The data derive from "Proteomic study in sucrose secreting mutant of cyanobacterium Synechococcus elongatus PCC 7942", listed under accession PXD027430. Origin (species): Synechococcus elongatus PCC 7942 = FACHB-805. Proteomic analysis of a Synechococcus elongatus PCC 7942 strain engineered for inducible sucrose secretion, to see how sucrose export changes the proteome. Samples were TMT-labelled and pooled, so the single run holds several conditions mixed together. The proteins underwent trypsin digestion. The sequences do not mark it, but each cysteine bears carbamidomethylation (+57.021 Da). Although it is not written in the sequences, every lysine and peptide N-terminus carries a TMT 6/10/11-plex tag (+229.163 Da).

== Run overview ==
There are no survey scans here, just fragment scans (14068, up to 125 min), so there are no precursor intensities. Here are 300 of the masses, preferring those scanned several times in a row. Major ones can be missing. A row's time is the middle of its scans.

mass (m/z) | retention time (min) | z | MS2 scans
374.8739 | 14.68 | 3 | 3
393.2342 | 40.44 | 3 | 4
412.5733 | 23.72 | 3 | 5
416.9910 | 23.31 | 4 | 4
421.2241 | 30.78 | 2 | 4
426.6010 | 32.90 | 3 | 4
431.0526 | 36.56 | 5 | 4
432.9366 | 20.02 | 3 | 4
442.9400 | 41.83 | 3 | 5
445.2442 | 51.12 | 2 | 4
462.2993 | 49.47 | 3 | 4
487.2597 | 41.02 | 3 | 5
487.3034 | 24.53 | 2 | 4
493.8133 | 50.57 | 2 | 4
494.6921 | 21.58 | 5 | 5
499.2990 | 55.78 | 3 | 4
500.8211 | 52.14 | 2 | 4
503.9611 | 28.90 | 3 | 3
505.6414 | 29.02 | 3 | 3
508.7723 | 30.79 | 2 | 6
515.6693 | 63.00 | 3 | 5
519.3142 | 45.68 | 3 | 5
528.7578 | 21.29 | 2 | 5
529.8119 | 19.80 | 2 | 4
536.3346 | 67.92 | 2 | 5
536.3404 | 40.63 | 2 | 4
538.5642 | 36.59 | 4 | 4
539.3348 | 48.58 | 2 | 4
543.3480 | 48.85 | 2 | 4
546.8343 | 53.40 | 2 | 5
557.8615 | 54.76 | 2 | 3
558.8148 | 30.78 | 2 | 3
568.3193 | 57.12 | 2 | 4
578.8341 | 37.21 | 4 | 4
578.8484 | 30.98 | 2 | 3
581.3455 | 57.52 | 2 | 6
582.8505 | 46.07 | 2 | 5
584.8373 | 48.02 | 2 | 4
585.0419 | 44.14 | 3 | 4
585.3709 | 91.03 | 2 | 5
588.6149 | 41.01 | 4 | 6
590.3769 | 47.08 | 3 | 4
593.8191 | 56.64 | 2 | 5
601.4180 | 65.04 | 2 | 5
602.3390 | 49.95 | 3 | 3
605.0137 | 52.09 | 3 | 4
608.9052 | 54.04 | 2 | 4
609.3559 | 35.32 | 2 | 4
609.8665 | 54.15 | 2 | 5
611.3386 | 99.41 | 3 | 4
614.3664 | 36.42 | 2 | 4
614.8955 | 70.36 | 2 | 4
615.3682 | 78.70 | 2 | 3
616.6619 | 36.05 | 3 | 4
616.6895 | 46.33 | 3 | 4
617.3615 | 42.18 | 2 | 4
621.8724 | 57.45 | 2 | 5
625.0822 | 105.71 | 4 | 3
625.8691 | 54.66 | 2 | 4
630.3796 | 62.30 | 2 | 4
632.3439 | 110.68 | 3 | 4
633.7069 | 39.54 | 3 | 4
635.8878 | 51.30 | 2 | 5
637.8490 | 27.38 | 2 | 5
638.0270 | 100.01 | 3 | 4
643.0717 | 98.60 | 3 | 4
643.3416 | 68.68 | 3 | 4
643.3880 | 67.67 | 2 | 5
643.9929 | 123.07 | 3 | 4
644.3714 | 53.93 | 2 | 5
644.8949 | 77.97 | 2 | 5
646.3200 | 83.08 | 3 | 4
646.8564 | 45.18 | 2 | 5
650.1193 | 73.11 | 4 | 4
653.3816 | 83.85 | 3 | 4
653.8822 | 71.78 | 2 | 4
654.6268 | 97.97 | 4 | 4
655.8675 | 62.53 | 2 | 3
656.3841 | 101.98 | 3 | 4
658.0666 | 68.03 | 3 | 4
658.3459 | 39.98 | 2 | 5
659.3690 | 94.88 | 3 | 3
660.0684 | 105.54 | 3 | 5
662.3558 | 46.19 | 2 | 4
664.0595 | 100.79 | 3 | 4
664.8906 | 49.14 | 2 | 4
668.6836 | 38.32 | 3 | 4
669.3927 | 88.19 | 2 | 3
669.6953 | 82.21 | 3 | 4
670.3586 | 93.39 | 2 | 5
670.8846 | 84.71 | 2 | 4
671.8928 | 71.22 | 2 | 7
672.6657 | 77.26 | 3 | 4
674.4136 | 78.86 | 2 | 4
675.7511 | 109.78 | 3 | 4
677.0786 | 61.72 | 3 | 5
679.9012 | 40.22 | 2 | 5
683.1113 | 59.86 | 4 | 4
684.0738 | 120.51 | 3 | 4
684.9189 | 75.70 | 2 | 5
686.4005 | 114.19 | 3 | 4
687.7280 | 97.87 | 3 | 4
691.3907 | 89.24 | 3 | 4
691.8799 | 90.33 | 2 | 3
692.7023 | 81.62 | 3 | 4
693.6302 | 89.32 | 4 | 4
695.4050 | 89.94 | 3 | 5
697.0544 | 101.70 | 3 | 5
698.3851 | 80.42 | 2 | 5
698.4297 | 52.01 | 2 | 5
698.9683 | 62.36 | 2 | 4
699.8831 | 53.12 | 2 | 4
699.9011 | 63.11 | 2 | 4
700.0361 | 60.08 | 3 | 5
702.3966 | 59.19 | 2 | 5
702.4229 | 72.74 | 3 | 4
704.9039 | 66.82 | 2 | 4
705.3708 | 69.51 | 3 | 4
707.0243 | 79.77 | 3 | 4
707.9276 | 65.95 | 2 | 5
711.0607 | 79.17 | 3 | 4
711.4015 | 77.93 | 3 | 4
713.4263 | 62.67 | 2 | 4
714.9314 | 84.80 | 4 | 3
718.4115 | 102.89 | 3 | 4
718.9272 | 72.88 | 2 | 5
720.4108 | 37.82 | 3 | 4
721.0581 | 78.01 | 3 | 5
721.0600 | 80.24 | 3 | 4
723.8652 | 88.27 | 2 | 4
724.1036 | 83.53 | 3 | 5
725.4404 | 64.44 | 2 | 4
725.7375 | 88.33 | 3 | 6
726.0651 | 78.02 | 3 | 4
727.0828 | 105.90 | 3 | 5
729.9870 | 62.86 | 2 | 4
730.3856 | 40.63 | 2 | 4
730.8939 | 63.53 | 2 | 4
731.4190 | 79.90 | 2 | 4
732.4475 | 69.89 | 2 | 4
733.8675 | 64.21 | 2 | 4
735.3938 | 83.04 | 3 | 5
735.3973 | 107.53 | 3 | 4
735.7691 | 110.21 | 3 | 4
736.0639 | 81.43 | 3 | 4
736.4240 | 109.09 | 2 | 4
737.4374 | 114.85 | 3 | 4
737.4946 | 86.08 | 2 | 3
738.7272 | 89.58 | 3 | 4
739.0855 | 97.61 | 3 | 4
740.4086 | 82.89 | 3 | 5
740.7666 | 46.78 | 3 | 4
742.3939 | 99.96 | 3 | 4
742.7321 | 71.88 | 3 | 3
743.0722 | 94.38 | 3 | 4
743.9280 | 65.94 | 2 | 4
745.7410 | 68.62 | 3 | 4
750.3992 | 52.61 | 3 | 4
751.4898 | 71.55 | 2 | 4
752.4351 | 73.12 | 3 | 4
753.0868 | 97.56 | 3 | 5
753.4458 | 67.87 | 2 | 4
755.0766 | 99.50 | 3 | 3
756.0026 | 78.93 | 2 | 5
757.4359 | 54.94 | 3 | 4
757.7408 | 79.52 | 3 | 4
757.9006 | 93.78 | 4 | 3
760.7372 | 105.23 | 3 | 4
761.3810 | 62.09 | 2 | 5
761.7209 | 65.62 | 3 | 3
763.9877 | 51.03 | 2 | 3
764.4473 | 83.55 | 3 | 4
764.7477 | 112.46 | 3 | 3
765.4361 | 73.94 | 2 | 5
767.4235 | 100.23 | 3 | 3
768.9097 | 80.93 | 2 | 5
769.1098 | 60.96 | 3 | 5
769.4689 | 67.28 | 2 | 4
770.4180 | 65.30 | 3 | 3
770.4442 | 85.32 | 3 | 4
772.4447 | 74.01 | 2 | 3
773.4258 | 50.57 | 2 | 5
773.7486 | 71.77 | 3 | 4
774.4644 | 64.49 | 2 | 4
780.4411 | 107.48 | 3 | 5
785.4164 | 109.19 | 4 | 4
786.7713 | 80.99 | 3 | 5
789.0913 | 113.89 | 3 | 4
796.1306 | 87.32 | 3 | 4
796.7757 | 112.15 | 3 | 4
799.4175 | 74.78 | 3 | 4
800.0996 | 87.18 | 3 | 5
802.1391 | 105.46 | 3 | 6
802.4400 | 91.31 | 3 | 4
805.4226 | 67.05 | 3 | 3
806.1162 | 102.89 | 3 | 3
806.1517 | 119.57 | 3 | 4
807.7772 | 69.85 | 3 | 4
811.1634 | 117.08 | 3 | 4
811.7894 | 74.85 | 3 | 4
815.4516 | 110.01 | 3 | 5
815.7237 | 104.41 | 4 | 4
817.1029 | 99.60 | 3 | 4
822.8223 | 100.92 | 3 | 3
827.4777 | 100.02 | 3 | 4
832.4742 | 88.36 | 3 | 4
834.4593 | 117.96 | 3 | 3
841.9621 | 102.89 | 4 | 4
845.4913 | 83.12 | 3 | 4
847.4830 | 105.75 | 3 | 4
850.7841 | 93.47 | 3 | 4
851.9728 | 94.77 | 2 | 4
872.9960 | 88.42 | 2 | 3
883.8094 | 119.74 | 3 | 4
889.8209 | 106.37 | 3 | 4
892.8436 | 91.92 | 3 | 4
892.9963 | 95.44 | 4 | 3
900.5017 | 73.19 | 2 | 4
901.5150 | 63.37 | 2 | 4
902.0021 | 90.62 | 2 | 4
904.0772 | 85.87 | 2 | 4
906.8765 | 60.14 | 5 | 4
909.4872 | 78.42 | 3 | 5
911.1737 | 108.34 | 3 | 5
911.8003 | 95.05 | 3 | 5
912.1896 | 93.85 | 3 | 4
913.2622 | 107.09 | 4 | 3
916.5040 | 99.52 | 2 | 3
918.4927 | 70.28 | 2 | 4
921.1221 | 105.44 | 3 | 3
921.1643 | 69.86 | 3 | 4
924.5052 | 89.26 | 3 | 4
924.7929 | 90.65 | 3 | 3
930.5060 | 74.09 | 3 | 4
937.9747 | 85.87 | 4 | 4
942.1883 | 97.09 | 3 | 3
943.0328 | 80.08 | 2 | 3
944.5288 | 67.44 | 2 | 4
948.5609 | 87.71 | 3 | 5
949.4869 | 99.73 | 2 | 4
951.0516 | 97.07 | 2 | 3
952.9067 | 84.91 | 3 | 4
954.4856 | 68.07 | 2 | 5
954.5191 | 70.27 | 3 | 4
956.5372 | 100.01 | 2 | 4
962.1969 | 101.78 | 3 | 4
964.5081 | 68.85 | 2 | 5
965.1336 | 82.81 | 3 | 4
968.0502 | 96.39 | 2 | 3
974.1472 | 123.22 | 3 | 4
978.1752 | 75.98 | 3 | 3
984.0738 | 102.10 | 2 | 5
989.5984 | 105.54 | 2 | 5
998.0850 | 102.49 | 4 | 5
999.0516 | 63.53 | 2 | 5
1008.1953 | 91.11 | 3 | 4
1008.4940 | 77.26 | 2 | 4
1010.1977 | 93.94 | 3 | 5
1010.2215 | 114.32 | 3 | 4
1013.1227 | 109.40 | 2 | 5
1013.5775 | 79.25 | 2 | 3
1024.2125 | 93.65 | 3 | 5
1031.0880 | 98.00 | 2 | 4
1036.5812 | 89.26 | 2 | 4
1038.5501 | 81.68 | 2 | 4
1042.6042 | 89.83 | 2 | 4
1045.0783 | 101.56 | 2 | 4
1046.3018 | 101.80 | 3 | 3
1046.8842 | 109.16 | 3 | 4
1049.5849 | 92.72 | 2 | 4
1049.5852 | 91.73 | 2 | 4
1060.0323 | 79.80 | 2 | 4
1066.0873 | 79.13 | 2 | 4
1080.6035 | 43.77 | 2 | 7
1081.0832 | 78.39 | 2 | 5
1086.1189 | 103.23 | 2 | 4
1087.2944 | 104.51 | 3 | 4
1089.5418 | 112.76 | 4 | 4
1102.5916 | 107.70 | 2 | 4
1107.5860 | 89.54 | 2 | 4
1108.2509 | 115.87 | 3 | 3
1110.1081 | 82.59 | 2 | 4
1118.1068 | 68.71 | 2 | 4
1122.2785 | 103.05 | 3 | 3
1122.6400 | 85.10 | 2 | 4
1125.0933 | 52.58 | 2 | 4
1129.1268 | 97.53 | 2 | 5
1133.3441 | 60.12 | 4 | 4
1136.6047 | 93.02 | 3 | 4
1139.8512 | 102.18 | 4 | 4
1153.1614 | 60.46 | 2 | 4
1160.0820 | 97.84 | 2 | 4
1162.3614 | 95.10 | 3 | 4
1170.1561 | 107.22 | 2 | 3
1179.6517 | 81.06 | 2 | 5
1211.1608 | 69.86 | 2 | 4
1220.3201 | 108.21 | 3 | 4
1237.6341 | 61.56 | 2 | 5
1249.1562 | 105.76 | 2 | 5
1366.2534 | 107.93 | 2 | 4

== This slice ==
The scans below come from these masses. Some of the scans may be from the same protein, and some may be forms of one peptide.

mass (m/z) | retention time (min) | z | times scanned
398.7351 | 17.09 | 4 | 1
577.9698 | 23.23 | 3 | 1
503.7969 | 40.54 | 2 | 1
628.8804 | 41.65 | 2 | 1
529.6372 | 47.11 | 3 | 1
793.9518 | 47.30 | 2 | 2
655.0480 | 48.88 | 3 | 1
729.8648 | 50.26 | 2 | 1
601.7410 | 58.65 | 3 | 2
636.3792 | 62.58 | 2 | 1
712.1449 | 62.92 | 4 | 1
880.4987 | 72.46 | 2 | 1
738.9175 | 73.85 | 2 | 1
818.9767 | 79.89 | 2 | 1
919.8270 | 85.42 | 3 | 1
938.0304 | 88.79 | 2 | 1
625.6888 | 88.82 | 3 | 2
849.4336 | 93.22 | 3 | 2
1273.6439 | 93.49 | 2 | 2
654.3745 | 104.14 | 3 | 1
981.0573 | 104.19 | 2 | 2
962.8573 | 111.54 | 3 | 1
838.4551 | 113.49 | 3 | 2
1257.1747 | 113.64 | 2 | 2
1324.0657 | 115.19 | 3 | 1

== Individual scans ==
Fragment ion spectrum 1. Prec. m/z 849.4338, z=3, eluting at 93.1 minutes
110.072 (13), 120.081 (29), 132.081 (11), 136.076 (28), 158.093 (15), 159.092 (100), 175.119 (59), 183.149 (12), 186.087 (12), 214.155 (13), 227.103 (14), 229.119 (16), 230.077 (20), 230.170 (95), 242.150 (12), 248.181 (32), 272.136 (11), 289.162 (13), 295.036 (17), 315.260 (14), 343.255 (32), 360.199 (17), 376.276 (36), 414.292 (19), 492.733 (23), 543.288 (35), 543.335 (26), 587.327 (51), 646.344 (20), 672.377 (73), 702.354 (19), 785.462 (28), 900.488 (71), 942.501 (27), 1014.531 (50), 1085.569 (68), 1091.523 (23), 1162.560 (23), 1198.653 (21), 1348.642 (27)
Best candidate: LAEELDNAIWANQFDNLANR 99%
From: cysteine synthase (Synpcc7942_0171, Q31RW6)
Interpreted peaks:
  120.081 immonium F
  158.093 y1-NH3
  159.092 immonium W
  175.119 y1
  186.087 int NA
  229.119 int LD
  230.077 int DN
  230.170 intact tag
  272.136 y2-NH3
  289.162 y2
  315.260 a1
  343.255 b1
  360.199 y3
  414.292 b2
  543.335 b3
  587.327 y5
  672.377 b4
  702.354 y6
  785.462 b5
  900.488 b6
  1014.531 b7
  1085.569 b8
  1091.523 y9
  1162.560 y10
  1198.653 b9
  1348.642 y11

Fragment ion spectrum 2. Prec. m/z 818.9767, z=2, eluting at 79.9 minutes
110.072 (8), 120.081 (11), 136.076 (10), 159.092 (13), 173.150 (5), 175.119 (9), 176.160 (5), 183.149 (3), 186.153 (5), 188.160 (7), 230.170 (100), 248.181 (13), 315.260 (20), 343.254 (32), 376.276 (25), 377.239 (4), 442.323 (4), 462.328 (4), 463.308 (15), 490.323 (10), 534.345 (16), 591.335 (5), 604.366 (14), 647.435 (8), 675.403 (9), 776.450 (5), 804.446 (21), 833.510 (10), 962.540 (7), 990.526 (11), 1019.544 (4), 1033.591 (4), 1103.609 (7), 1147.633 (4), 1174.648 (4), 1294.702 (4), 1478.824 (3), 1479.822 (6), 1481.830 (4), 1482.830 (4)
Best candidate: LFNAEWLASK 99%
From: cysteine synthase (Synpcc7942_0171, Q31RW6)
Interpreted peaks:
  120.081 immonium F
  159.092 immonium W
  230.170 intact tag
  315.260 a1
  343.254 b1
  376.276 y1
  462.328 a2
  463.308 y2
  490.323 b2
  534.345 y3
  604.366 b3
  647.435 y4
  675.403 b4
  776.450 a5
  804.446 b5
  833.510 y5
  990.526 b6
  1033.591 y7
  1103.609 b7
  1147.633 y8
  1174.648 b8
  1294.702 y9

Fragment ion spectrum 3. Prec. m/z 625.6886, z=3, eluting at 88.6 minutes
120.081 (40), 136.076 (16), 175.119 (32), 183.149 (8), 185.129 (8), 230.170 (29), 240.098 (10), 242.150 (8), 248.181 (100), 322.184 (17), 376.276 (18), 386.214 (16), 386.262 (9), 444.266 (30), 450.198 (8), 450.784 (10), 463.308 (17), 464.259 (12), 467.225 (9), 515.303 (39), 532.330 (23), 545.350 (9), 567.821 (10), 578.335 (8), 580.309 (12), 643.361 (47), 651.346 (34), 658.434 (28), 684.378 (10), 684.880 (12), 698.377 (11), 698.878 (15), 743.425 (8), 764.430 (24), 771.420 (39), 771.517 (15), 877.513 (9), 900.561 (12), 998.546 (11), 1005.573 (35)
Best candidate: VDAQQVGALIALYER 99%
From: Glucose-6-phosphate isomerase (pgi, Q31LL0)
Interpreted peaks:
  136.076 immonium Y
  175.119 y1
  185.129 int AL
  230.170 intact tag
  242.150 int GAL
  444.266 b2
  450.198 y3-NH3
  467.225 y3
  515.303 b3
  580.309 y4
  643.361 b4
  651.346 y5
  743.425 a5
  764.430 y6
  771.420 b5
  877.513 y7
  998.546 b8
  1005.573 y9

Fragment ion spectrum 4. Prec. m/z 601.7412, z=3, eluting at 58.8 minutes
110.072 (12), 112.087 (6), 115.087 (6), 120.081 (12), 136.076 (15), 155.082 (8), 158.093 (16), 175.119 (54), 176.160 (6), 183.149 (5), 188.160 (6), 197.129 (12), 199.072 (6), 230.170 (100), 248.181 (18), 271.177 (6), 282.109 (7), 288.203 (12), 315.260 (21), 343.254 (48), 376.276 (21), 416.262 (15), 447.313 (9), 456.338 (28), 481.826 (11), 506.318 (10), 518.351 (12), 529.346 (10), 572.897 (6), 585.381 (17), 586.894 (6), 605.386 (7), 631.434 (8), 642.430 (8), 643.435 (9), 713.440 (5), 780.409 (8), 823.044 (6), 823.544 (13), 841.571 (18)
Best candidate: LYVKPILAAK 99%
From: Phosphoribosylformylglycinamidine cyclo-ligase (purM, Q31PY7)
Interpreted peaks:
  136.076 immonium Y
  230.170 intact tag
  315.260 a1
  343.254 b1
  376.276 y1
  447.313 y2
  481.826 b4++
  506.318 b2
  518.351 y3
  586.894 b6++
  605.386 b3
  631.434 y4
  643.435 b7++
  841.571 y6

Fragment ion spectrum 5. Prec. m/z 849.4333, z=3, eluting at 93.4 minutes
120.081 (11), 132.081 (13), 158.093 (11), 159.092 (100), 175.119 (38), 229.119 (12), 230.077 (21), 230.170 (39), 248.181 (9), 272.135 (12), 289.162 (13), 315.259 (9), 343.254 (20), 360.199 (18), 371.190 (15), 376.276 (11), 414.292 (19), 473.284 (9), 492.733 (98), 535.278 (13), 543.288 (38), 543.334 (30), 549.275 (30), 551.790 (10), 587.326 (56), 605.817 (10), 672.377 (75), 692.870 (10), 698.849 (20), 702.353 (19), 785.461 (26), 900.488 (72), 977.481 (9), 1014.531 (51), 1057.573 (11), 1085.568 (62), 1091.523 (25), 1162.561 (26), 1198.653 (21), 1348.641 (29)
Same precursor as scan 1 and at about the same time. The peaks in common include that scan's y1, y2, y3, y5, y6, y9, y10 and y11.
Best candidate: LAEELDNAIWANQFDNLANR 99%
From: cysteine synthase (Synpcc7942_0171, Q31RW6)
Interpreted peaks:
  120.081 immonium F
  158.093 y1-NH3
  159.092 immonium W
  175.119 y1
  229.119 int LD
  230.077 int DN
  230.170 intact tag
  272.135 y2-NH3
  289.162 y2
  315.259 a1
  343.254 b1
  360.199 y3
  414.292 b2
  473.284 y4
  543.334 b3
  587.326 y5
  672.377 b4
  702.353 y6
  785.461 b5
  900.488 b6
  977.481 y8
  1014.531 b7
  1057.573 a8
  1085.568 b8
  1091.523 y9
  1162.561 y10
  1198.653 b9
  1348.641 y11

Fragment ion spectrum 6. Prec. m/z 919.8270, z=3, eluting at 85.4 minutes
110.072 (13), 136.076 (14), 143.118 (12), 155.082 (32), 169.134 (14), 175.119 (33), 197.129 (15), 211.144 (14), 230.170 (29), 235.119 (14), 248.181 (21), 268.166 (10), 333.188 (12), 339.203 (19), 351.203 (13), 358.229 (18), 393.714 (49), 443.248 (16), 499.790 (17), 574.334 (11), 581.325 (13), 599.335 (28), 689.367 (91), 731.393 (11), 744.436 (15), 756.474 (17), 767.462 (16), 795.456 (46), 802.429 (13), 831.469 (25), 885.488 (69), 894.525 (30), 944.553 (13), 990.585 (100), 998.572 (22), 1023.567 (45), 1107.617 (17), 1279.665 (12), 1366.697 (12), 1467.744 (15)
Best candidate: QGPSPVVEPGITSGDYLSGLLQGTR 99%
From: Glucose-6-phosphate isomerase (pgi, Q31LL0)
Interpreted peaks:
  136.076 immonium Y
  175.119 y1
  230.170 intact tag
  268.166 int PGI
  333.188 y3
  358.229 b1
  574.334 y5
  581.325 b4-H2O
  599.335 b4
  744.436 y7
  767.462 a6
  795.456 b6
  831.469 y8
  894.525 b7
  944.553 y9
  1023.567 b8
  1107.617 y10
  1279.665 y12
  1366.697 y13
  1467.744 y14
Probable co-eluting peptide: AATTDPVIVVADGITDPHNLGAIIR, 3+, precursor 920.18. Ions: b5 689.367, y7 756.474, b7 885.488, y9 990.585, b8 998.572

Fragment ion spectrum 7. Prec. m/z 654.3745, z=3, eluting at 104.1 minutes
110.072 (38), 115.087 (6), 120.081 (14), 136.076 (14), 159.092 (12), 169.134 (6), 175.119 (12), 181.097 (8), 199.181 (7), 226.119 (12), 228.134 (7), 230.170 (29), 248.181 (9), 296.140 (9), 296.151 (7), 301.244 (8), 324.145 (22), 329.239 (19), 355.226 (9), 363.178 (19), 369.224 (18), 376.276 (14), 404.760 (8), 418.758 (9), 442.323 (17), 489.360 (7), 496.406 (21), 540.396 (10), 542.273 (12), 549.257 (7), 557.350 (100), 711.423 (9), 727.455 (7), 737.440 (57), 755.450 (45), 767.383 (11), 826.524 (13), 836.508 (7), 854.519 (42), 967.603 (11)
Best candidate: VLDPTVILNPQHWSL 99%
From: CheW protein (Synpcc7942_1016, Q31PH3)
Interpreted peaks:
  110.072 immonium H
  159.092 immonium W
  226.119 int PQ
  228.134 int LN
  230.170 intact tag
  296.151 int HW-CO
  301.244 a1
  324.145 int HW
  329.239 b1
  363.178 int PQH
  442.323 b2
  542.273 y4
  549.257 int PQHW
  557.350 b3
  727.455 a5
  737.440 b5-H2O
  755.450 b5
  767.383 y6
  826.524 a6
  836.508 b6-H2O
  854.519 b6
  967.603 b7

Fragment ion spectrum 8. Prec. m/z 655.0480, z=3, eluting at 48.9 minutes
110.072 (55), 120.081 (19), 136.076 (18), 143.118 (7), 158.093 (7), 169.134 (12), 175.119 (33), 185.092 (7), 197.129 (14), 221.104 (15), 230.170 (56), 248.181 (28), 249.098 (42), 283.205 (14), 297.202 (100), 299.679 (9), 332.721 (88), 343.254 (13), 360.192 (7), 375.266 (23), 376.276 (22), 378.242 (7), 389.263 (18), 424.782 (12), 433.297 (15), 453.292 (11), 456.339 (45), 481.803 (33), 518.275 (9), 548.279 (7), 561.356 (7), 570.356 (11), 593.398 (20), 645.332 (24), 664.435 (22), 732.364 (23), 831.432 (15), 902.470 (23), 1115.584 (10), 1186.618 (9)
Best candidate: LLHAIAGGVAVSPSASQR 99%
From: Beta-lactamase class A catalytic domain-containing protein (Synpcc7942_0826, Q31Q11)
Interpreted peaks:
  110.072 immonium H
  158.093 y1-NH3
  175.119 y1
  185.092 int SP
  230.170 intact tag
  297.202 b3++
  332.721 b4++
  343.254 b1
  389.263 b5++
  424.782 b6++
  453.292 b7++
  456.339 b2
  481.803 b8++
  548.279 y5
  593.398 b3
  645.332 y6
  664.435 b4
  732.364 y7
  831.432 y8
  902.470 y9
  1115.584 y12
  1186.618 y13

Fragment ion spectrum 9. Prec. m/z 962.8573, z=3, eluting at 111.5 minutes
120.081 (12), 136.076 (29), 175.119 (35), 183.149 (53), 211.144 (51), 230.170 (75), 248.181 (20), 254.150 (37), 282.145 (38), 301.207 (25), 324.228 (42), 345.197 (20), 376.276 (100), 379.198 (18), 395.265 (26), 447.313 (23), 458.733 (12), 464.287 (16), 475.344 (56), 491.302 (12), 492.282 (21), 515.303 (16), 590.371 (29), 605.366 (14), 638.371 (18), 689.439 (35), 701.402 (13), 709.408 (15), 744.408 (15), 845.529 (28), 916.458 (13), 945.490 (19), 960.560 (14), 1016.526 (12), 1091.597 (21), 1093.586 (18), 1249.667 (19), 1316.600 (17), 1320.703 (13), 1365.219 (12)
Best candidate: ALTADTQSIVQMAERLEEAAQLLR 60%
From: Uncharacterized protein (Synpcc7942_2447, Q31KE2), if the peptide is right
Interpreted peaks:
  175.119 y1
  230.170 intact tag
  301.207 b1
  701.402 b5
  1093.586 y19++

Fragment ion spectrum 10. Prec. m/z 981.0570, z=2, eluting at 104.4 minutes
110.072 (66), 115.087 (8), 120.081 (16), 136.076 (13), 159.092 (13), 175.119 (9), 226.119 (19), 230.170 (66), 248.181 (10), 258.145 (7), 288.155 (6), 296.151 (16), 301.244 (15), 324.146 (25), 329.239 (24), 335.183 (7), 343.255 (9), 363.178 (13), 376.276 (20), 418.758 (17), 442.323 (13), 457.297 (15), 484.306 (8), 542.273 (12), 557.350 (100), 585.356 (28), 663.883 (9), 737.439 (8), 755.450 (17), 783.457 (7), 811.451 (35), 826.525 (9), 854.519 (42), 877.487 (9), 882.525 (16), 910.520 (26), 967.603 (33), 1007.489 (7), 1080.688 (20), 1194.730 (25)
Same neutral mass as scan 7, in a different charge state and at about the same time. The peaks in common include that scan's b1, b2, b3, b5, b6, b7 and y4.
Best candidate: VLDPTVILNPQHWSL 99%
From: CheW protein (Synpcc7942_1016, Q31PH3)
Interpreted peaks:
  110.072 immonium H
  159.092 immonium W
  226.119 int PQ
  230.170 intact tag
  296.151 int HW-CO
  301.244 a1
  324.146 int HW
  329.239 b1
  363.178 int PQH
  442.323 b2
  542.273 y4
  557.350 b3
  737.439 b5-H2O
  755.450 b5
  826.525 a6
  854.519 b6
  967.603 b7
  1080.688 b8
  1194.730 b9

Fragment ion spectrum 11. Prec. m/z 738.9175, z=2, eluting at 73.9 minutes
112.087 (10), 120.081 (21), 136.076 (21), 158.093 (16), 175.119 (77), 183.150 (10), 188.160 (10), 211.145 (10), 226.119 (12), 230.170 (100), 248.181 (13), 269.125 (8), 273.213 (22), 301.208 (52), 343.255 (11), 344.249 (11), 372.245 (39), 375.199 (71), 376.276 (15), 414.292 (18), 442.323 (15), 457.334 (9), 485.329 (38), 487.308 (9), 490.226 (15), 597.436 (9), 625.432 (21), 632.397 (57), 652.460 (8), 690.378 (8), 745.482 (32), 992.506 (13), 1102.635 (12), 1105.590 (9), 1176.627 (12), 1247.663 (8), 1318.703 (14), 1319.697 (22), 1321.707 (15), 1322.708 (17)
Best candidate: AALFIIEDAER 99%
From: cysteine synthase (Synpcc7942_0171, Q31RW6)
Interpreted peaks:
  112.087 immonium R-NH3
  120.081 immonium F
  158.093 y1-NH3
  175.119 y1
  230.170 intact tag
  273.213 a1
  301.208 b1
  344.249 a2
  372.245 b2
  375.199 y3
  457.334 a3
  485.329 b3
  490.226 y4
  632.397 b4
  745.482 b5
  992.506 y8
  1102.635 b8
  1105.590 y9
  1176.627 y10

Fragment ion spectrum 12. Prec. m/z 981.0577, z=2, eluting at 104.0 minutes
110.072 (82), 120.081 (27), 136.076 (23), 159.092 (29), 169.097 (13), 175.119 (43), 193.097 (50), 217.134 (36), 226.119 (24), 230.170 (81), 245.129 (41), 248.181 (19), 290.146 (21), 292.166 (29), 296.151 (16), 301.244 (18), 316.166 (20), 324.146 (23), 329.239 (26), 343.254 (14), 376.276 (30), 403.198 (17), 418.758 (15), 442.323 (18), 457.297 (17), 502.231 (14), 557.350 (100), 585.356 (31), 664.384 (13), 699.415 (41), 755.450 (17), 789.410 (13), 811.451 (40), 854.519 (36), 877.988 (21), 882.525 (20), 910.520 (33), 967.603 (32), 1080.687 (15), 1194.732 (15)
The same neutral mass as scan 7, at another charge and at about the same time. Recurring here: that scan's b1, b2, b3, b5, b6 and b7.
Best candidate: VLDPTVILNPQHWSL 99%
From: CheW protein (Synpcc7942_1016, Q31PH3)
Interpreted peaks:
  110.072 immonium H
  159.092 immonium W
  230.170 intact tag
  301.244 a1
  329.239 b1
  442.323 b2
  557.350 b3
  755.450 b5
  854.519 b6
  967.603 b7
  1080.687 b8
  1194.732 b9

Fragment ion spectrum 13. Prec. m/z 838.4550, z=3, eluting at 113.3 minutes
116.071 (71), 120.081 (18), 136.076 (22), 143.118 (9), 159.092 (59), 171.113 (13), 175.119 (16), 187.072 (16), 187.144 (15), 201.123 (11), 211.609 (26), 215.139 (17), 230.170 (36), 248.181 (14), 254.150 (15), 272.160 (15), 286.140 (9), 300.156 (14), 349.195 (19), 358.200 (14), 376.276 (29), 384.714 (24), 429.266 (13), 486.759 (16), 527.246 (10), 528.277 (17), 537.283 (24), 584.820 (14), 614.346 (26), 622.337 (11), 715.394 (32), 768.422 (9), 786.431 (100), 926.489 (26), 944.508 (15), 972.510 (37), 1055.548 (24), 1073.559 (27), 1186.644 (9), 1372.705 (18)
Best candidate: AQGQTAWTLGEVVTGDGTLIGLP 90%
From: Phosphoribosylformylglycinamidine cyclo-ligase (purM, Q31PY7)
Interpreted peaks:
  116.071 y1
  143.118 int LG-CO
  159.092 immonium W
  171.113 int LG
  187.072 int GE
  187.144 int TL-CO
  201.123 int VT
  215.139 int TL
  230.170 intact tag
  254.150 int TLG-H2O
  272.160 int TLG
  286.140 int GEV
  300.156 int LGE
  429.266 b2
  614.346 b4
  715.394 b5
  768.422 b6-H2O
  786.431 b6
  972.510 b7
  1055.548 b8-H2O
  1073.559 b8
  1186.644 b9
  1372.705 b11

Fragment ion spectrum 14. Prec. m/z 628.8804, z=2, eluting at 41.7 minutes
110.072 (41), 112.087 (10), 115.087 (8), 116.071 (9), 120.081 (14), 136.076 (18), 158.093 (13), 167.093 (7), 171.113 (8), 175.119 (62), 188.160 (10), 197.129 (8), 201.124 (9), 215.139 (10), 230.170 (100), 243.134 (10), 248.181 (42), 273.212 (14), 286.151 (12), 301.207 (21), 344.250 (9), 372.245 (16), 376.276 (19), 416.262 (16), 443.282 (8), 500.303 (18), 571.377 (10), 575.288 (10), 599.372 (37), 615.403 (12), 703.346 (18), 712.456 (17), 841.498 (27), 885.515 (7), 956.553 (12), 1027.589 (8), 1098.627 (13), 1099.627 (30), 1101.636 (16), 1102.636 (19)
Best candidate: AAAGVLEIQR 99%
From: Glucose-6-phosphate isomerase (pgi, Q31LL0)
Interpreted peaks:
  112.087 immonium R-NH3
  158.093 y1-NH3
  175.119 y1
  230.170 intact tag
  273.212 a1
  286.151 y2-NH3
  301.207 b1
  344.250 a2
  372.245 b2
  416.262 y3
  443.282 b3
  500.303 b4
  571.377 a5
  599.372 b5
  712.456 b6
  841.498 b7
  885.515 y8
  956.553 y9

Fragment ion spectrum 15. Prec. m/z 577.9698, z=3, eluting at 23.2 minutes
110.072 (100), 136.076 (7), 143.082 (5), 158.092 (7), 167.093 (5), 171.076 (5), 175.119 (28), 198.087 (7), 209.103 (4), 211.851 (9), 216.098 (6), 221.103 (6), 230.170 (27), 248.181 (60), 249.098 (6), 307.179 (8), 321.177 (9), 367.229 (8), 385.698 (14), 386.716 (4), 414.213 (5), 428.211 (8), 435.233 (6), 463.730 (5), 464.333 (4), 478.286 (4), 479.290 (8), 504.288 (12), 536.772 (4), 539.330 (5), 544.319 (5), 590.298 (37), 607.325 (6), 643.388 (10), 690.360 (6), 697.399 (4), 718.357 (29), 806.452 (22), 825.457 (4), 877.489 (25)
Best candidate: GSTDQHAYVQQLR 99%
From: Glucose-6-phosphate isomerase (pgi, Q31LL0)
Interpreted peaks:
  110.072 immonium H
  136.076 immonium Y
  158.092 y1-NH3
  175.119 y1
  209.103 int HA
  230.170 intact tag
  428.211 b6++
  463.730 b7++
  544.319 y4
  590.298 b4
  643.388 y5
  690.360 a5
  718.357 b5
  806.452 y6
  877.489 y7

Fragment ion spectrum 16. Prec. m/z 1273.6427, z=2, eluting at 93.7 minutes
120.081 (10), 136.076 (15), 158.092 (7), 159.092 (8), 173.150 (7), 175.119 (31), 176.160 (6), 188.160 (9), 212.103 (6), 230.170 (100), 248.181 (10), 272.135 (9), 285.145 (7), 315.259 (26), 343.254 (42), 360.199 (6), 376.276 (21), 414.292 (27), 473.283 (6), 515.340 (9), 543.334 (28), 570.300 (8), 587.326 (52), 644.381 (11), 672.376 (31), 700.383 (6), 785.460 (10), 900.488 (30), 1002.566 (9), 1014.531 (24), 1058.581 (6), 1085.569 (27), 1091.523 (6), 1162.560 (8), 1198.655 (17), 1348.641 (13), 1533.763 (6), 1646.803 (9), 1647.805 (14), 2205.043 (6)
The same neutral mass as scan 5, in a different charge state and at about the same time. Shared peaks include that scan's b9, y1, y3, y4, y5, y9, y10 and y11.
Best candidate: LAEELDNAIWANQFDNLANR 99%
From: cysteine synthase (Synpcc7942_0171, Q31RW6)
Interpreted peaks:
  120.081 immonium F
  158.092 y1-NH3
  159.092 immonium W
  175.119 y1
  230.170 intact tag
  272.135 y2-NH3
  315.259 a1
  343.254 b1
  360.199 y3
  414.292 b2
  473.283 y4
  515.340 a3
  543.334 b3
  570.300 y5-NH3
  587.326 y5
  644.381 a4
  672.376 b4
  785.460 b5
  900.488 b6
  1014.531 b7
  1085.569 b8
  1091.523 y9
  1162.560 y10
  1198.655 b9
  1348.641 y11
  1646.803 y14
  1647.805 y14 isotope

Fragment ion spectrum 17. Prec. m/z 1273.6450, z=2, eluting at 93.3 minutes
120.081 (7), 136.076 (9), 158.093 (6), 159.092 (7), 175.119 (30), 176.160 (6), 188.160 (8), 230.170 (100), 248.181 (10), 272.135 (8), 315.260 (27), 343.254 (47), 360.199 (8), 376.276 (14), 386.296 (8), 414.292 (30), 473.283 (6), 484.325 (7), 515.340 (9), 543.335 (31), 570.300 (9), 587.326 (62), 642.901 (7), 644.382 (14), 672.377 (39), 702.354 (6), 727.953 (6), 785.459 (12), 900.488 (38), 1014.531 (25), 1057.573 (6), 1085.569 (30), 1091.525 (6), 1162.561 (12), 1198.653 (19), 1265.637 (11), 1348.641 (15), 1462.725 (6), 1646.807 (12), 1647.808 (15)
Same neutral mass as scan 5, at another charge and at about the same time. The peaks in common include scan 5's y1, y3, y4, y5, y6, y9, y10 and y11.
Best candidate: LAEELDNAIWANQFDNLANR 99%
From: cysteine synthase (Synpcc7942_0171, Q31RW6)
Interpreted peaks:
  120.081 immonium F
  158.093 y1-NH3
  159.092 immonium W
  175.119 y1
  230.170 intact tag
  272.135 y2-NH3
  315.260 a1
  343.254 b1
  360.199 y3
  386.296 a2
  414.292 b2
  473.283 y4
  515.340 a3
  543.335 b3
  570.300 y5-NH3
  587.326 y5
  644.382 a4
  672.377 b4
  702.354 y6
  785.459 b5
  900.488 b6
  1014.531 b7
  1057.573 a8
  1085.569 b8
  1091.525 y9
  1162.561 y10
  1198.653 b9
  1348.641 y11
  1646.807 y14
  1647.808 y14 isotope

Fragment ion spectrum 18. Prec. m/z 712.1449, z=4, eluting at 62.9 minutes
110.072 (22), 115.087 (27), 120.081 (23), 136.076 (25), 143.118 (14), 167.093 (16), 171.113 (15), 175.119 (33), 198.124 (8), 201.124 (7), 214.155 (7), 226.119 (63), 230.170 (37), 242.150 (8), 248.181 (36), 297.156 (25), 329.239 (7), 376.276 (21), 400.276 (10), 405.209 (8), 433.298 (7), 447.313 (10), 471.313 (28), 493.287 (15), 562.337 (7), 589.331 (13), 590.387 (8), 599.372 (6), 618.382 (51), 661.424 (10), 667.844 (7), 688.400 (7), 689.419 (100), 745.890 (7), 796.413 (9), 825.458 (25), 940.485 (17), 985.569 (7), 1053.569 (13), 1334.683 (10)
Best candidate: GIAFAPQAVAVTGVGSHLDHVAITER 99%
From: Glucose-6-phosphate isomerase (pgi, Q31LL0)
Interpreted peaks:
  110.072 immonium H
  120.081 immonium F
  143.118 int AV-CO
  171.113 int AV
  175.119 y1
  198.124 int PQ-CO
  201.124 int VT
  226.119 int PQ
  230.170 intact tag
  242.150 int AVA
  297.156 int APQ
  400.276 b2
  405.209 y3
  471.313 b3
  589.331 y5
  590.387 a4
  618.382 b4
  661.424 a5
  667.844 y12++
  688.400 y6
  689.419 b5
  745.890 y14++
  796.413 y15++
  825.458 y7
  940.485 y8
  985.569 b8
  1053.569 y9
  1334.683 y12

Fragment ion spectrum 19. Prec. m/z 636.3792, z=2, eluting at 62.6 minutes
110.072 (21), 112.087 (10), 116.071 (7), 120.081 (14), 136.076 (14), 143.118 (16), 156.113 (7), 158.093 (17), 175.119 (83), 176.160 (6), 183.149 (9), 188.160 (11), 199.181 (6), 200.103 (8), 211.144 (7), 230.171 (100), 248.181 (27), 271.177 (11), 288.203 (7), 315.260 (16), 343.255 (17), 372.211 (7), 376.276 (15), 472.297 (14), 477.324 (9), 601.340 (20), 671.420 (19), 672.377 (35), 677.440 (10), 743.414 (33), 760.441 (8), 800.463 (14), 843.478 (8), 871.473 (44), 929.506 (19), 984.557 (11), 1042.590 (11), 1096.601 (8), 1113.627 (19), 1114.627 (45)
Best candidate: LEEAAQLLR 99%
From: Uncharacterized protein (Synpcc7942_2447, Q31KE2)
Interpreted peaks:
  112.087 immonium R-NH3
  158.093 y1-NH3
  175.119 y1
  200.103 int AQ
  230.171 intact tag
  271.177 y2-NH3
  288.203 y2
  315.260 a1
  343.255 b1
  472.297 b2
  601.340 b3
  671.420 y6
  672.377 b4
  743.414 b5
  800.463 y7
  843.478 a6
  871.473 b6
  929.506 y8
  984.557 b7

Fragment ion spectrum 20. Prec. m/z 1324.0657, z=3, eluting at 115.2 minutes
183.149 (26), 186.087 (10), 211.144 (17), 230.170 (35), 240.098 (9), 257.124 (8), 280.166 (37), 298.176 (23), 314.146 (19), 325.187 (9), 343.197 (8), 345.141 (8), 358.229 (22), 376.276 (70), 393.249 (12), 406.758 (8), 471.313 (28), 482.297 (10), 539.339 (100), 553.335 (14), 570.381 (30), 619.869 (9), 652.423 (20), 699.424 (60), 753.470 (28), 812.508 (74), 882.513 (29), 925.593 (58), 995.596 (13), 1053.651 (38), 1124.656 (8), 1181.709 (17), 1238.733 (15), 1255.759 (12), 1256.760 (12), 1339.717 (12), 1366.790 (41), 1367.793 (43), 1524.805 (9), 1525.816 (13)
Best candidate: QIVELLQQGQPLSIAAIADDLGQSEQIETIYK 99%
From: Glucose-6-phosphate isomerase (pgi, Q31LL0)
Interpreted peaks:
  183.149 int PL-CO
  186.087 int QG
  211.144 int PL
  230.170 intact tag
  257.124 int QQ
  280.166 int PLS-H2O
  298.176 int PLS
  314.146 int QQG
  343.197 int SIAA
  345.141 int QSE
  358.229 b1
  376.276 y1
  471.313 b2
  482.297 int PLSIA
  539.339 y2
  553.335 int PLSIAA
  570.381 b3
  652.423 y3
  699.424 b4
  753.470 y4
  812.508 b5
  882.513 y5
  925.593 b6
  995.596 y6
  1053.651 b7
  1181.709 b8
  1238.733 b9
  1366.790 b10
  1367.793 b10 isotope
  1524.805 y11
  1525.816 y11 isotope

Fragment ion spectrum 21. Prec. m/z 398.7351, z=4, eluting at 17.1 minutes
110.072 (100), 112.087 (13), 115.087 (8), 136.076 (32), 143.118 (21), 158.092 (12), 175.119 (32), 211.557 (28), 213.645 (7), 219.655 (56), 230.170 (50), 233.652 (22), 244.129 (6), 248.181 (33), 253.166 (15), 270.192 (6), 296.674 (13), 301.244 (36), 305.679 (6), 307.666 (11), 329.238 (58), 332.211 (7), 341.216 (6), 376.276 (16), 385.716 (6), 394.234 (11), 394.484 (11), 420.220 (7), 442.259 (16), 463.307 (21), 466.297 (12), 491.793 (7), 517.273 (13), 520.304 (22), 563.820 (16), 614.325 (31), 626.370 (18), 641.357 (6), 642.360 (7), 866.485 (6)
Best candidate: VHSGVLRPPTGSR 99%
From: Glucose-6-phosphate isomerase (pgi, Q31LL0)
Interpreted peaks:
  110.072 immonium H
  112.087 immonium R-NH3
  158.092 y1-NH3
  175.119 y1
  230.170 intact tag
  233.652 b2++
  244.129 int SGV
  270.192 int LR
  296.674 b4-H2O++
  301.244 a1
  305.679 b4++
  307.666 y6++
  329.238 b1
  385.716 y7++
  394.234 prec-H2O++++
  394.484 prec-NH3++++
  420.220 y4
  442.259 y8++
  466.297 b2
  491.793 y9++
  517.273 y5
  520.304 y10++
  563.820 y11++
  614.325 y6
  866.485 y8-NH3

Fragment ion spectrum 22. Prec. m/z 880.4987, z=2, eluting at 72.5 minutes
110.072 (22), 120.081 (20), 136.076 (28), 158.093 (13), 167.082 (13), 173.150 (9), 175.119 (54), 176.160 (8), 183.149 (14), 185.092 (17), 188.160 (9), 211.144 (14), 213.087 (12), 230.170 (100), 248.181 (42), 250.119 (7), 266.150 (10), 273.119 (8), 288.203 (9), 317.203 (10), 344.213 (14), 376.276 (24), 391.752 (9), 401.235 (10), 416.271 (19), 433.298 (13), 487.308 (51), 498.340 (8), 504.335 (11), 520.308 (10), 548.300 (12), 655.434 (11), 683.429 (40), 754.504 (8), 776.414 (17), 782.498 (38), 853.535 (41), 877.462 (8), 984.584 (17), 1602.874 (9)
Best candidate: NGFIDTIGNTPLIR 99%
From: cysteine synthase (Synpcc7942_0171, Q31RW6)
Interpreted peaks:
  120.081 immonium F
  158.093 y1-NH3
  175.119 y1
  230.170 intact tag
  273.119 int GNT
  288.203 y2
  344.213 b1
  401.235 b2
  498.340 y4
  520.308 a3
  548.300 b3
  776.414 b5
  877.462 b6
  984.584 y9

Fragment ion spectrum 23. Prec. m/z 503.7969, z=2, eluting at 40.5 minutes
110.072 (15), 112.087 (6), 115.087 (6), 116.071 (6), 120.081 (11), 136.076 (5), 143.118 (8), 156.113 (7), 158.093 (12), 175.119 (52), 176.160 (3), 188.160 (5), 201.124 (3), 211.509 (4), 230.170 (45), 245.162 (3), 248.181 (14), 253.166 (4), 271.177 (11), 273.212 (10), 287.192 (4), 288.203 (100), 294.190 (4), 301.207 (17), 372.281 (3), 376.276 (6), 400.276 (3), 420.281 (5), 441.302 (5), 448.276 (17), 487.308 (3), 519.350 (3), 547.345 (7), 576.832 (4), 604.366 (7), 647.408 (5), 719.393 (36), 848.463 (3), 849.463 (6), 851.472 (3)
Best candidate: AFVGDIR 99%
From: Phosphoribosylformylglycinamidine cyclo-ligase (purM, Q31PY7)
Interpreted peaks:
  112.087 immonium R-NH3
  120.081 immonium F
  158.093 y1-NH3
  175.119 y1
  230.170 intact tag
  271.177 y2-NH3
  273.212 a1
  288.203 y2
  301.207 b1
  420.281 a2
  448.276 b2
  519.350 a3
  547.345 b3
  604.366 b4
  719.393 b5

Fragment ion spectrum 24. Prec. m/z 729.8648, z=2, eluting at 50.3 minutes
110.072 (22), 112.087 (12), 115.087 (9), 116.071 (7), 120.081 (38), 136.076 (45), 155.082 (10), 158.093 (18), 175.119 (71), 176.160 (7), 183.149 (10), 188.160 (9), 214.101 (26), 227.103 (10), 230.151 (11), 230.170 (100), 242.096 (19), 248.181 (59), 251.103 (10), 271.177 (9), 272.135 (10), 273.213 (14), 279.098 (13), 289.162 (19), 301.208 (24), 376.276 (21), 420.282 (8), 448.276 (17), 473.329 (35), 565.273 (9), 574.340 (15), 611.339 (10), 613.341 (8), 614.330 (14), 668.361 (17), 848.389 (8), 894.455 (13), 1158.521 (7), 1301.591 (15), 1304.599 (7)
Best candidate: AFYGPEFENR 99%
From: Beta-lactamase class A catalytic domain-containing protein (Synpcc7942_0826, Q31Q11)
Interpreted peaks:
  112.087 immonium R-NH3
  120.081 immonium F
  136.076 immonium Y
  155.082 int GP
  158.093 y1-NH3
  175.119 y1
  227.103 int PE
  230.170 intact tag
  272.135 y2-NH3
  273.213 a1
  289.162 y2
  301.208 b1
  420.282 a2
  448.276 b2
  565.273 y4
  611.339 b3
  668.361 b4
  848.389 y7
  894.455 b6
  1158.521 y9

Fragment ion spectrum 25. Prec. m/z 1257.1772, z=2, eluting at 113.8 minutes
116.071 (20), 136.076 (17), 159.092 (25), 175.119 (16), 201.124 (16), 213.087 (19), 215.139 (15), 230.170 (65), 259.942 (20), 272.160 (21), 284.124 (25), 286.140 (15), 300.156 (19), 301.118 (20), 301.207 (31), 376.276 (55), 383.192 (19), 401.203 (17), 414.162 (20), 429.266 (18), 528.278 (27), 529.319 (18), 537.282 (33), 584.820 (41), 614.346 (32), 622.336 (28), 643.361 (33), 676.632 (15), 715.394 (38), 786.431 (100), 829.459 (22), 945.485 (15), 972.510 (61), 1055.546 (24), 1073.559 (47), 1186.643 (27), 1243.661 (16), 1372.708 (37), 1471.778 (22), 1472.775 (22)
Same neutral mass as scan 13, at another charge. Shared peaks include that scan's b4, b5, b6, b7, b8, b9, b11 and y1.
Best candidate: AQGQTAWTLGEVVTGDGTLIGLP 99%
From: Phosphoribosylformylglycinamidine cyclo-ligase (purM, Q31PY7)
Interpreted peaks:
  116.071 y1
  159.092 immonium W
  201.124 int VT
  215.139 int TL
  230.170 intact tag
  272.160 int TLG
  286.140 int GEV
  300.156 int LGE
  301.207 b1
  401.203 int TLGE
  429.266 b2
  614.346 b4
  715.394 b5
  786.431 b6
  972.510 b7
  1055.546 b8-H2O
  1073.559 b8
  1186.643 b9
  1243.661 b10
  1372.708 b11
  1471.778 b12
  1472.775 b12 isotope

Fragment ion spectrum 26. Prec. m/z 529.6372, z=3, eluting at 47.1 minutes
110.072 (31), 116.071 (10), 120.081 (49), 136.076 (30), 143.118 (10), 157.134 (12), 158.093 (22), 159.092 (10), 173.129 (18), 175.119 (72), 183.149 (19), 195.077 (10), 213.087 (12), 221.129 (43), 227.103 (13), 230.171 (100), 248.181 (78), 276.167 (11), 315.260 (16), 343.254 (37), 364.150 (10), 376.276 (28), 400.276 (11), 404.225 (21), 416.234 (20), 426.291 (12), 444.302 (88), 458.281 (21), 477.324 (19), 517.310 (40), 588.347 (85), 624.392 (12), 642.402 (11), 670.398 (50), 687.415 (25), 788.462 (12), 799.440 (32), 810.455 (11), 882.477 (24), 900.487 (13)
Best candidate: ITPEETVAIQTR 99%
From: Uncharacterized protein (Synpcc7942_1446, Q31N93)
Interpreted peaks:
  158.093 y1-NH3
  175.119 y1
  227.103 int PE
  230.171 intact tag
  276.167 y2
  315.260 a1
  343.254 b1
  404.225 y3
  426.291 b2-H2O
  444.302 b2
  517.310 y4
  588.347 y5
  642.402 a4
  670.398 b4
  687.415 y6
  788.462 y7
  799.440 b5
  882.477 b6-H2O
  900.487 b6

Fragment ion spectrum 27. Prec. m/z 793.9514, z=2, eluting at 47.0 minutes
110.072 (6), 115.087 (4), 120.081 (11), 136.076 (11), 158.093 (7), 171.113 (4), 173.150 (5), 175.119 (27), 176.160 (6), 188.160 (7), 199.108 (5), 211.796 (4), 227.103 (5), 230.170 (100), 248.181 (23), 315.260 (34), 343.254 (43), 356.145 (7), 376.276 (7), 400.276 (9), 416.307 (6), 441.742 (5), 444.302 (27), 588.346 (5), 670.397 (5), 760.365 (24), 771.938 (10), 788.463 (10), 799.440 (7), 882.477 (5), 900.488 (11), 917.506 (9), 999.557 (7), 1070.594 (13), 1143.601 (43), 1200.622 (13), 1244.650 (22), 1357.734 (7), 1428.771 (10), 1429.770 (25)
The same neutral mass as scan 26, in a different charge state and at about the same time. The peaks in common include that scan's b1, b2, b4, b5, b6, y1, y5 and y7.
Best candidate: ITPEETVAIQTR 99%
From: Uncharacterized protein (Synpcc7942_1446, Q31N93)
Interpreted peaks:
  158.093 y1-NH3
  171.113 int VA
  175.119 y1
  199.108 int TP
  227.103 int PE
  230.170 intact tag
  315.260 a1
  343.254 b1
  356.145 int PEE
  416.307 a2
  444.302 b2
  588.346 y5
  670.397 b4
  788.463 y7
  799.440 b5
  882.477 b6-H2O
  900.488 b6
  917.506 y8
  999.557 b7
  1070.594 b8
  1143.601 y10
  1244.650 y11

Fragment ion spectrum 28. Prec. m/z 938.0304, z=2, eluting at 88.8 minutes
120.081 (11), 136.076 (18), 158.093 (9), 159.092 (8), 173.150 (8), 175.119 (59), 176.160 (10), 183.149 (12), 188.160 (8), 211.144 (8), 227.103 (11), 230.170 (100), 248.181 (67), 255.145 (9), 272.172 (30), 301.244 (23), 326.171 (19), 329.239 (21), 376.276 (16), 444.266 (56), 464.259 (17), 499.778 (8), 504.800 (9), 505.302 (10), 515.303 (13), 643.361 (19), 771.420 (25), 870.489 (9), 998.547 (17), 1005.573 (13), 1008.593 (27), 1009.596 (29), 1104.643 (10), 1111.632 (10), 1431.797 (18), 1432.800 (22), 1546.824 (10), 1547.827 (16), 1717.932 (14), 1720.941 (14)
Same neutral mass as scan 3, in a different charge state and at about the same time. The peaks in common include that scan's b2, b3, b4, b5, b8, y1 and y9.
Best candidate: VDAQQVGALIALYER 99%
From: Glucose-6-phosphate isomerase (pgi, Q31LL0)
Interpreted peaks:
  136.076 immonium Y
  158.093 y1-NH3
  175.119 y1
  230.170 intact tag
  301.244 a1
  329.239 b1
  444.266 b2
  515.303 b3
  643.361 b4
  771.420 b5
  870.489 b6
  998.547 b8
  1005.573 y9
  1104.643 y10
  1111.632 b9
  1431.797 y13
  1432.800 y13 isotope
  1546.824 y14
  1547.827 y14 isotope

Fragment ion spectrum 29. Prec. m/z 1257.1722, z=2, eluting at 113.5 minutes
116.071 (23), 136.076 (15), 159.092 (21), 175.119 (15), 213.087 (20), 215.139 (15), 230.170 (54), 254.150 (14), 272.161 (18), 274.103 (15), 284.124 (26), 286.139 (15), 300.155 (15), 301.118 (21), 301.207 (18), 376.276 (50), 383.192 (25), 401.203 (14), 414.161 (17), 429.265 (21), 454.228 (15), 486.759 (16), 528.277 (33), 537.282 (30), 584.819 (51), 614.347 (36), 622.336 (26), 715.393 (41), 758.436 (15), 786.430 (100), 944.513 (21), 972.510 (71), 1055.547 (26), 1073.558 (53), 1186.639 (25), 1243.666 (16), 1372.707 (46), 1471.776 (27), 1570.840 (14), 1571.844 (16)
Same precursor as scan 25 and at about the same time. The peaks in common include scan 25's b6, b7, b8, b9, b10, b11, b12 and y1.
Best candidate: AQGQTAWTLGEVVTGDGTLIGLP 99%
From: Phosphoribosylformylglycinamidine cyclo-ligase (purM, Q31PY7)
Interpreted peaks:
  116.071 y1
  159.092 immonium W
  215.139 int TL
  230.170 intact tag
  254.150 int TLG-H2O
  272.161 int TLG
  274.103 int TGD
  286.139 int GEV
  300.155 int LGE
  301.207 b1
  401.203 int TLGE
  429.265 b2
  614.347 b4
  715.393 b5
  758.436 a6
  786.430 b6
  944.513 a7
  972.510 b7
  1055.547 b8-H2O
  1073.558 b8
  1186.639 b9
  1243.666 b10
  1372.707 b11
  1471.776 b12
  1570.840 b13
  1571.844 b13 isotope

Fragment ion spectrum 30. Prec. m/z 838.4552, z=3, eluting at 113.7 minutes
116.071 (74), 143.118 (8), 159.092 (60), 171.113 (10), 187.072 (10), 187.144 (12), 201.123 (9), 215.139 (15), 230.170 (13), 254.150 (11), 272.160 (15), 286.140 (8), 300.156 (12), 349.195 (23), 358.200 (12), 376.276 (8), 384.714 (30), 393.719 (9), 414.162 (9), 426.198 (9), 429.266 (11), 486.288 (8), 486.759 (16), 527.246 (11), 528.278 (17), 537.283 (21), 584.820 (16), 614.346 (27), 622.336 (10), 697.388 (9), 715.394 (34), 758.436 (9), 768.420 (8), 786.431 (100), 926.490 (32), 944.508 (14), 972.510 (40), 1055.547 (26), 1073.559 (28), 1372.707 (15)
Same precursor as scan 13 and at about the same time. Recurring here: scan 13's b2, b4, b5, b6, b7, b8, b11 and y1.
Best candidate: AQGQTAWTLGEVVTGDGTLIGLP 90%
From: Phosphoribosylformylglycinamidine cyclo-ligase (purM, Q31PY7)
Interpreted peaks:
  116.071 y1
  143.118 int LG-CO
  159.092 immonium W
  171.113 int LG
  187.072 int GE
  187.144 int TL-CO
  201.123 int VT
  215.139 int TL
  230.170 intact tag
  254.150 int TLG-H2O
  272.160 int TLG
  286.140 int GEV
  300.156 int LGE
  429.266 b2
  486.288 b3
  614.346 b4
  697.388 b5-H2O
  715.394 b5
  758.436 a6
  768.420 b6-H2O
  786.431 b6
  972.510 b7
  1055.547 b8-H2O
  1073.559 b8
  1372.707 b11

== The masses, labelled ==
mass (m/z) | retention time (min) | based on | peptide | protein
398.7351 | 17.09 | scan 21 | VHSGVLRPPTGSR | pgi
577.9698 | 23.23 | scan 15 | GSTDQHAYVQQLR | pgi
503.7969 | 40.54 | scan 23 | AFVGDIR | purM
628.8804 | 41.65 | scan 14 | AAAGVLEIQR | pgi
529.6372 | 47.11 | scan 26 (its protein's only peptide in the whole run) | ITPEETVAIQTR | Uncharacterized protein (Q31N93) (rests on one peptide)
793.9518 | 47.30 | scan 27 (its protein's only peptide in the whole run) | ITPEETVAIQTR | Uncharacterized protein (Q31N93) (rests on one peptide)
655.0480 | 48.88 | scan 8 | LLHAIAGGVAVSPSASQR | Beta-lactamase class A catalytic domain-containing protein (Q31Q11)
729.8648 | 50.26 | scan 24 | AFYGPEFENR | Beta-lactamase class A catalytic domain-containing protein (Q31Q11)
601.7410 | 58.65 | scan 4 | LYVKPILAAK | purM
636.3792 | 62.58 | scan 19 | LEEAAQLLR | Uncharacterized protein (Q31KE2)
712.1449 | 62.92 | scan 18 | GIAFAPQAVAVTGVGSHLDHVAITER | pgi
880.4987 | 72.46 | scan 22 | NGFIDTIGNTPLIR | cysteine synthase (Q31RW6)
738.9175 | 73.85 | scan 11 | AALFIIEDAER | cysteine synthase (Q31RW6)
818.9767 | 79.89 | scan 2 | LFNAEWLASK | cysteine synthase (Q31RW6)
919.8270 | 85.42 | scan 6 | QGPSPVVEPGITSGDYLSGLLQGTR | pgi
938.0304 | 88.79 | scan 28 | VDAQQVGALIALYER | pgi
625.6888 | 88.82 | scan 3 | VDAQQVGALIALYER | pgi
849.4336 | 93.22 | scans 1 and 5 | LAEELDNAIWANQFDNLANR | cysteine synthase (Q31RW6)
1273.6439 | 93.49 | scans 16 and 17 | LAEELDNAIWANQFDNLANR | cysteine synthase (Q31RW6)
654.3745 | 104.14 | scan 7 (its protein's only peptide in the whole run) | VLDPTVILNPQHWSL | CheW protein (Q31PH3) (rests on one peptide)
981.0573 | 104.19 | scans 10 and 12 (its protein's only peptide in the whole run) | VLDPTVILNPQHWSL | CheW protein (Q31PH3) (rests on one peptide)
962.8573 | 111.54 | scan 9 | ALTADTQSIVQMAERLEEAAQLLR (uncertain) | Uncharacterized protein (Q31KE2), if the peptide is right
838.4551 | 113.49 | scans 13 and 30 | AQGQTAWTLGEVVTGDGTLIGLP | purM
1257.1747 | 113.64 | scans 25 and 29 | AQGQTAWTLGEVVTGDGTLIGLP | purM
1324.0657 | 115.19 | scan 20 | QIVELLQQGQPLSIAAIADDLGQSEQIETIYK | pgi

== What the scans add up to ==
- Scans 1, 2, 5, 11, 16, 17 and 22: 4 peptides of cysteine synthase (Synpcc7942_0171, Q31RW6). These scans cover residues 49-62, 91-101, 178-197 and 354-363 of its 372 residues.
- Scans 3, 6, 14, 15, 18, 20, 21 and 28: 7 peptides of Glucose-6-phosphate isomerase (pgi, Q31LL0). These scans cover residues 101-113, 199-224, 346-358, 376-400, 418-432 and 457-498 of its 528 residues.
- Scans 4, 13, 23, 25, 29 and 30: 3 peptides of Phosphoribosylformylglycinamidine cyclo-ligase (purM, Q31PY7). These scans cover residues 15-21, 224-233 and 319-341 of its 341 residues.
- Scans 8 and 24: 2 peptides of Beta-lactamase class A catalytic domain-containing protein (Synpcc7942_0826, Q31Q11). These scans cover residues 181-190 and 201-218 of its 311 residues.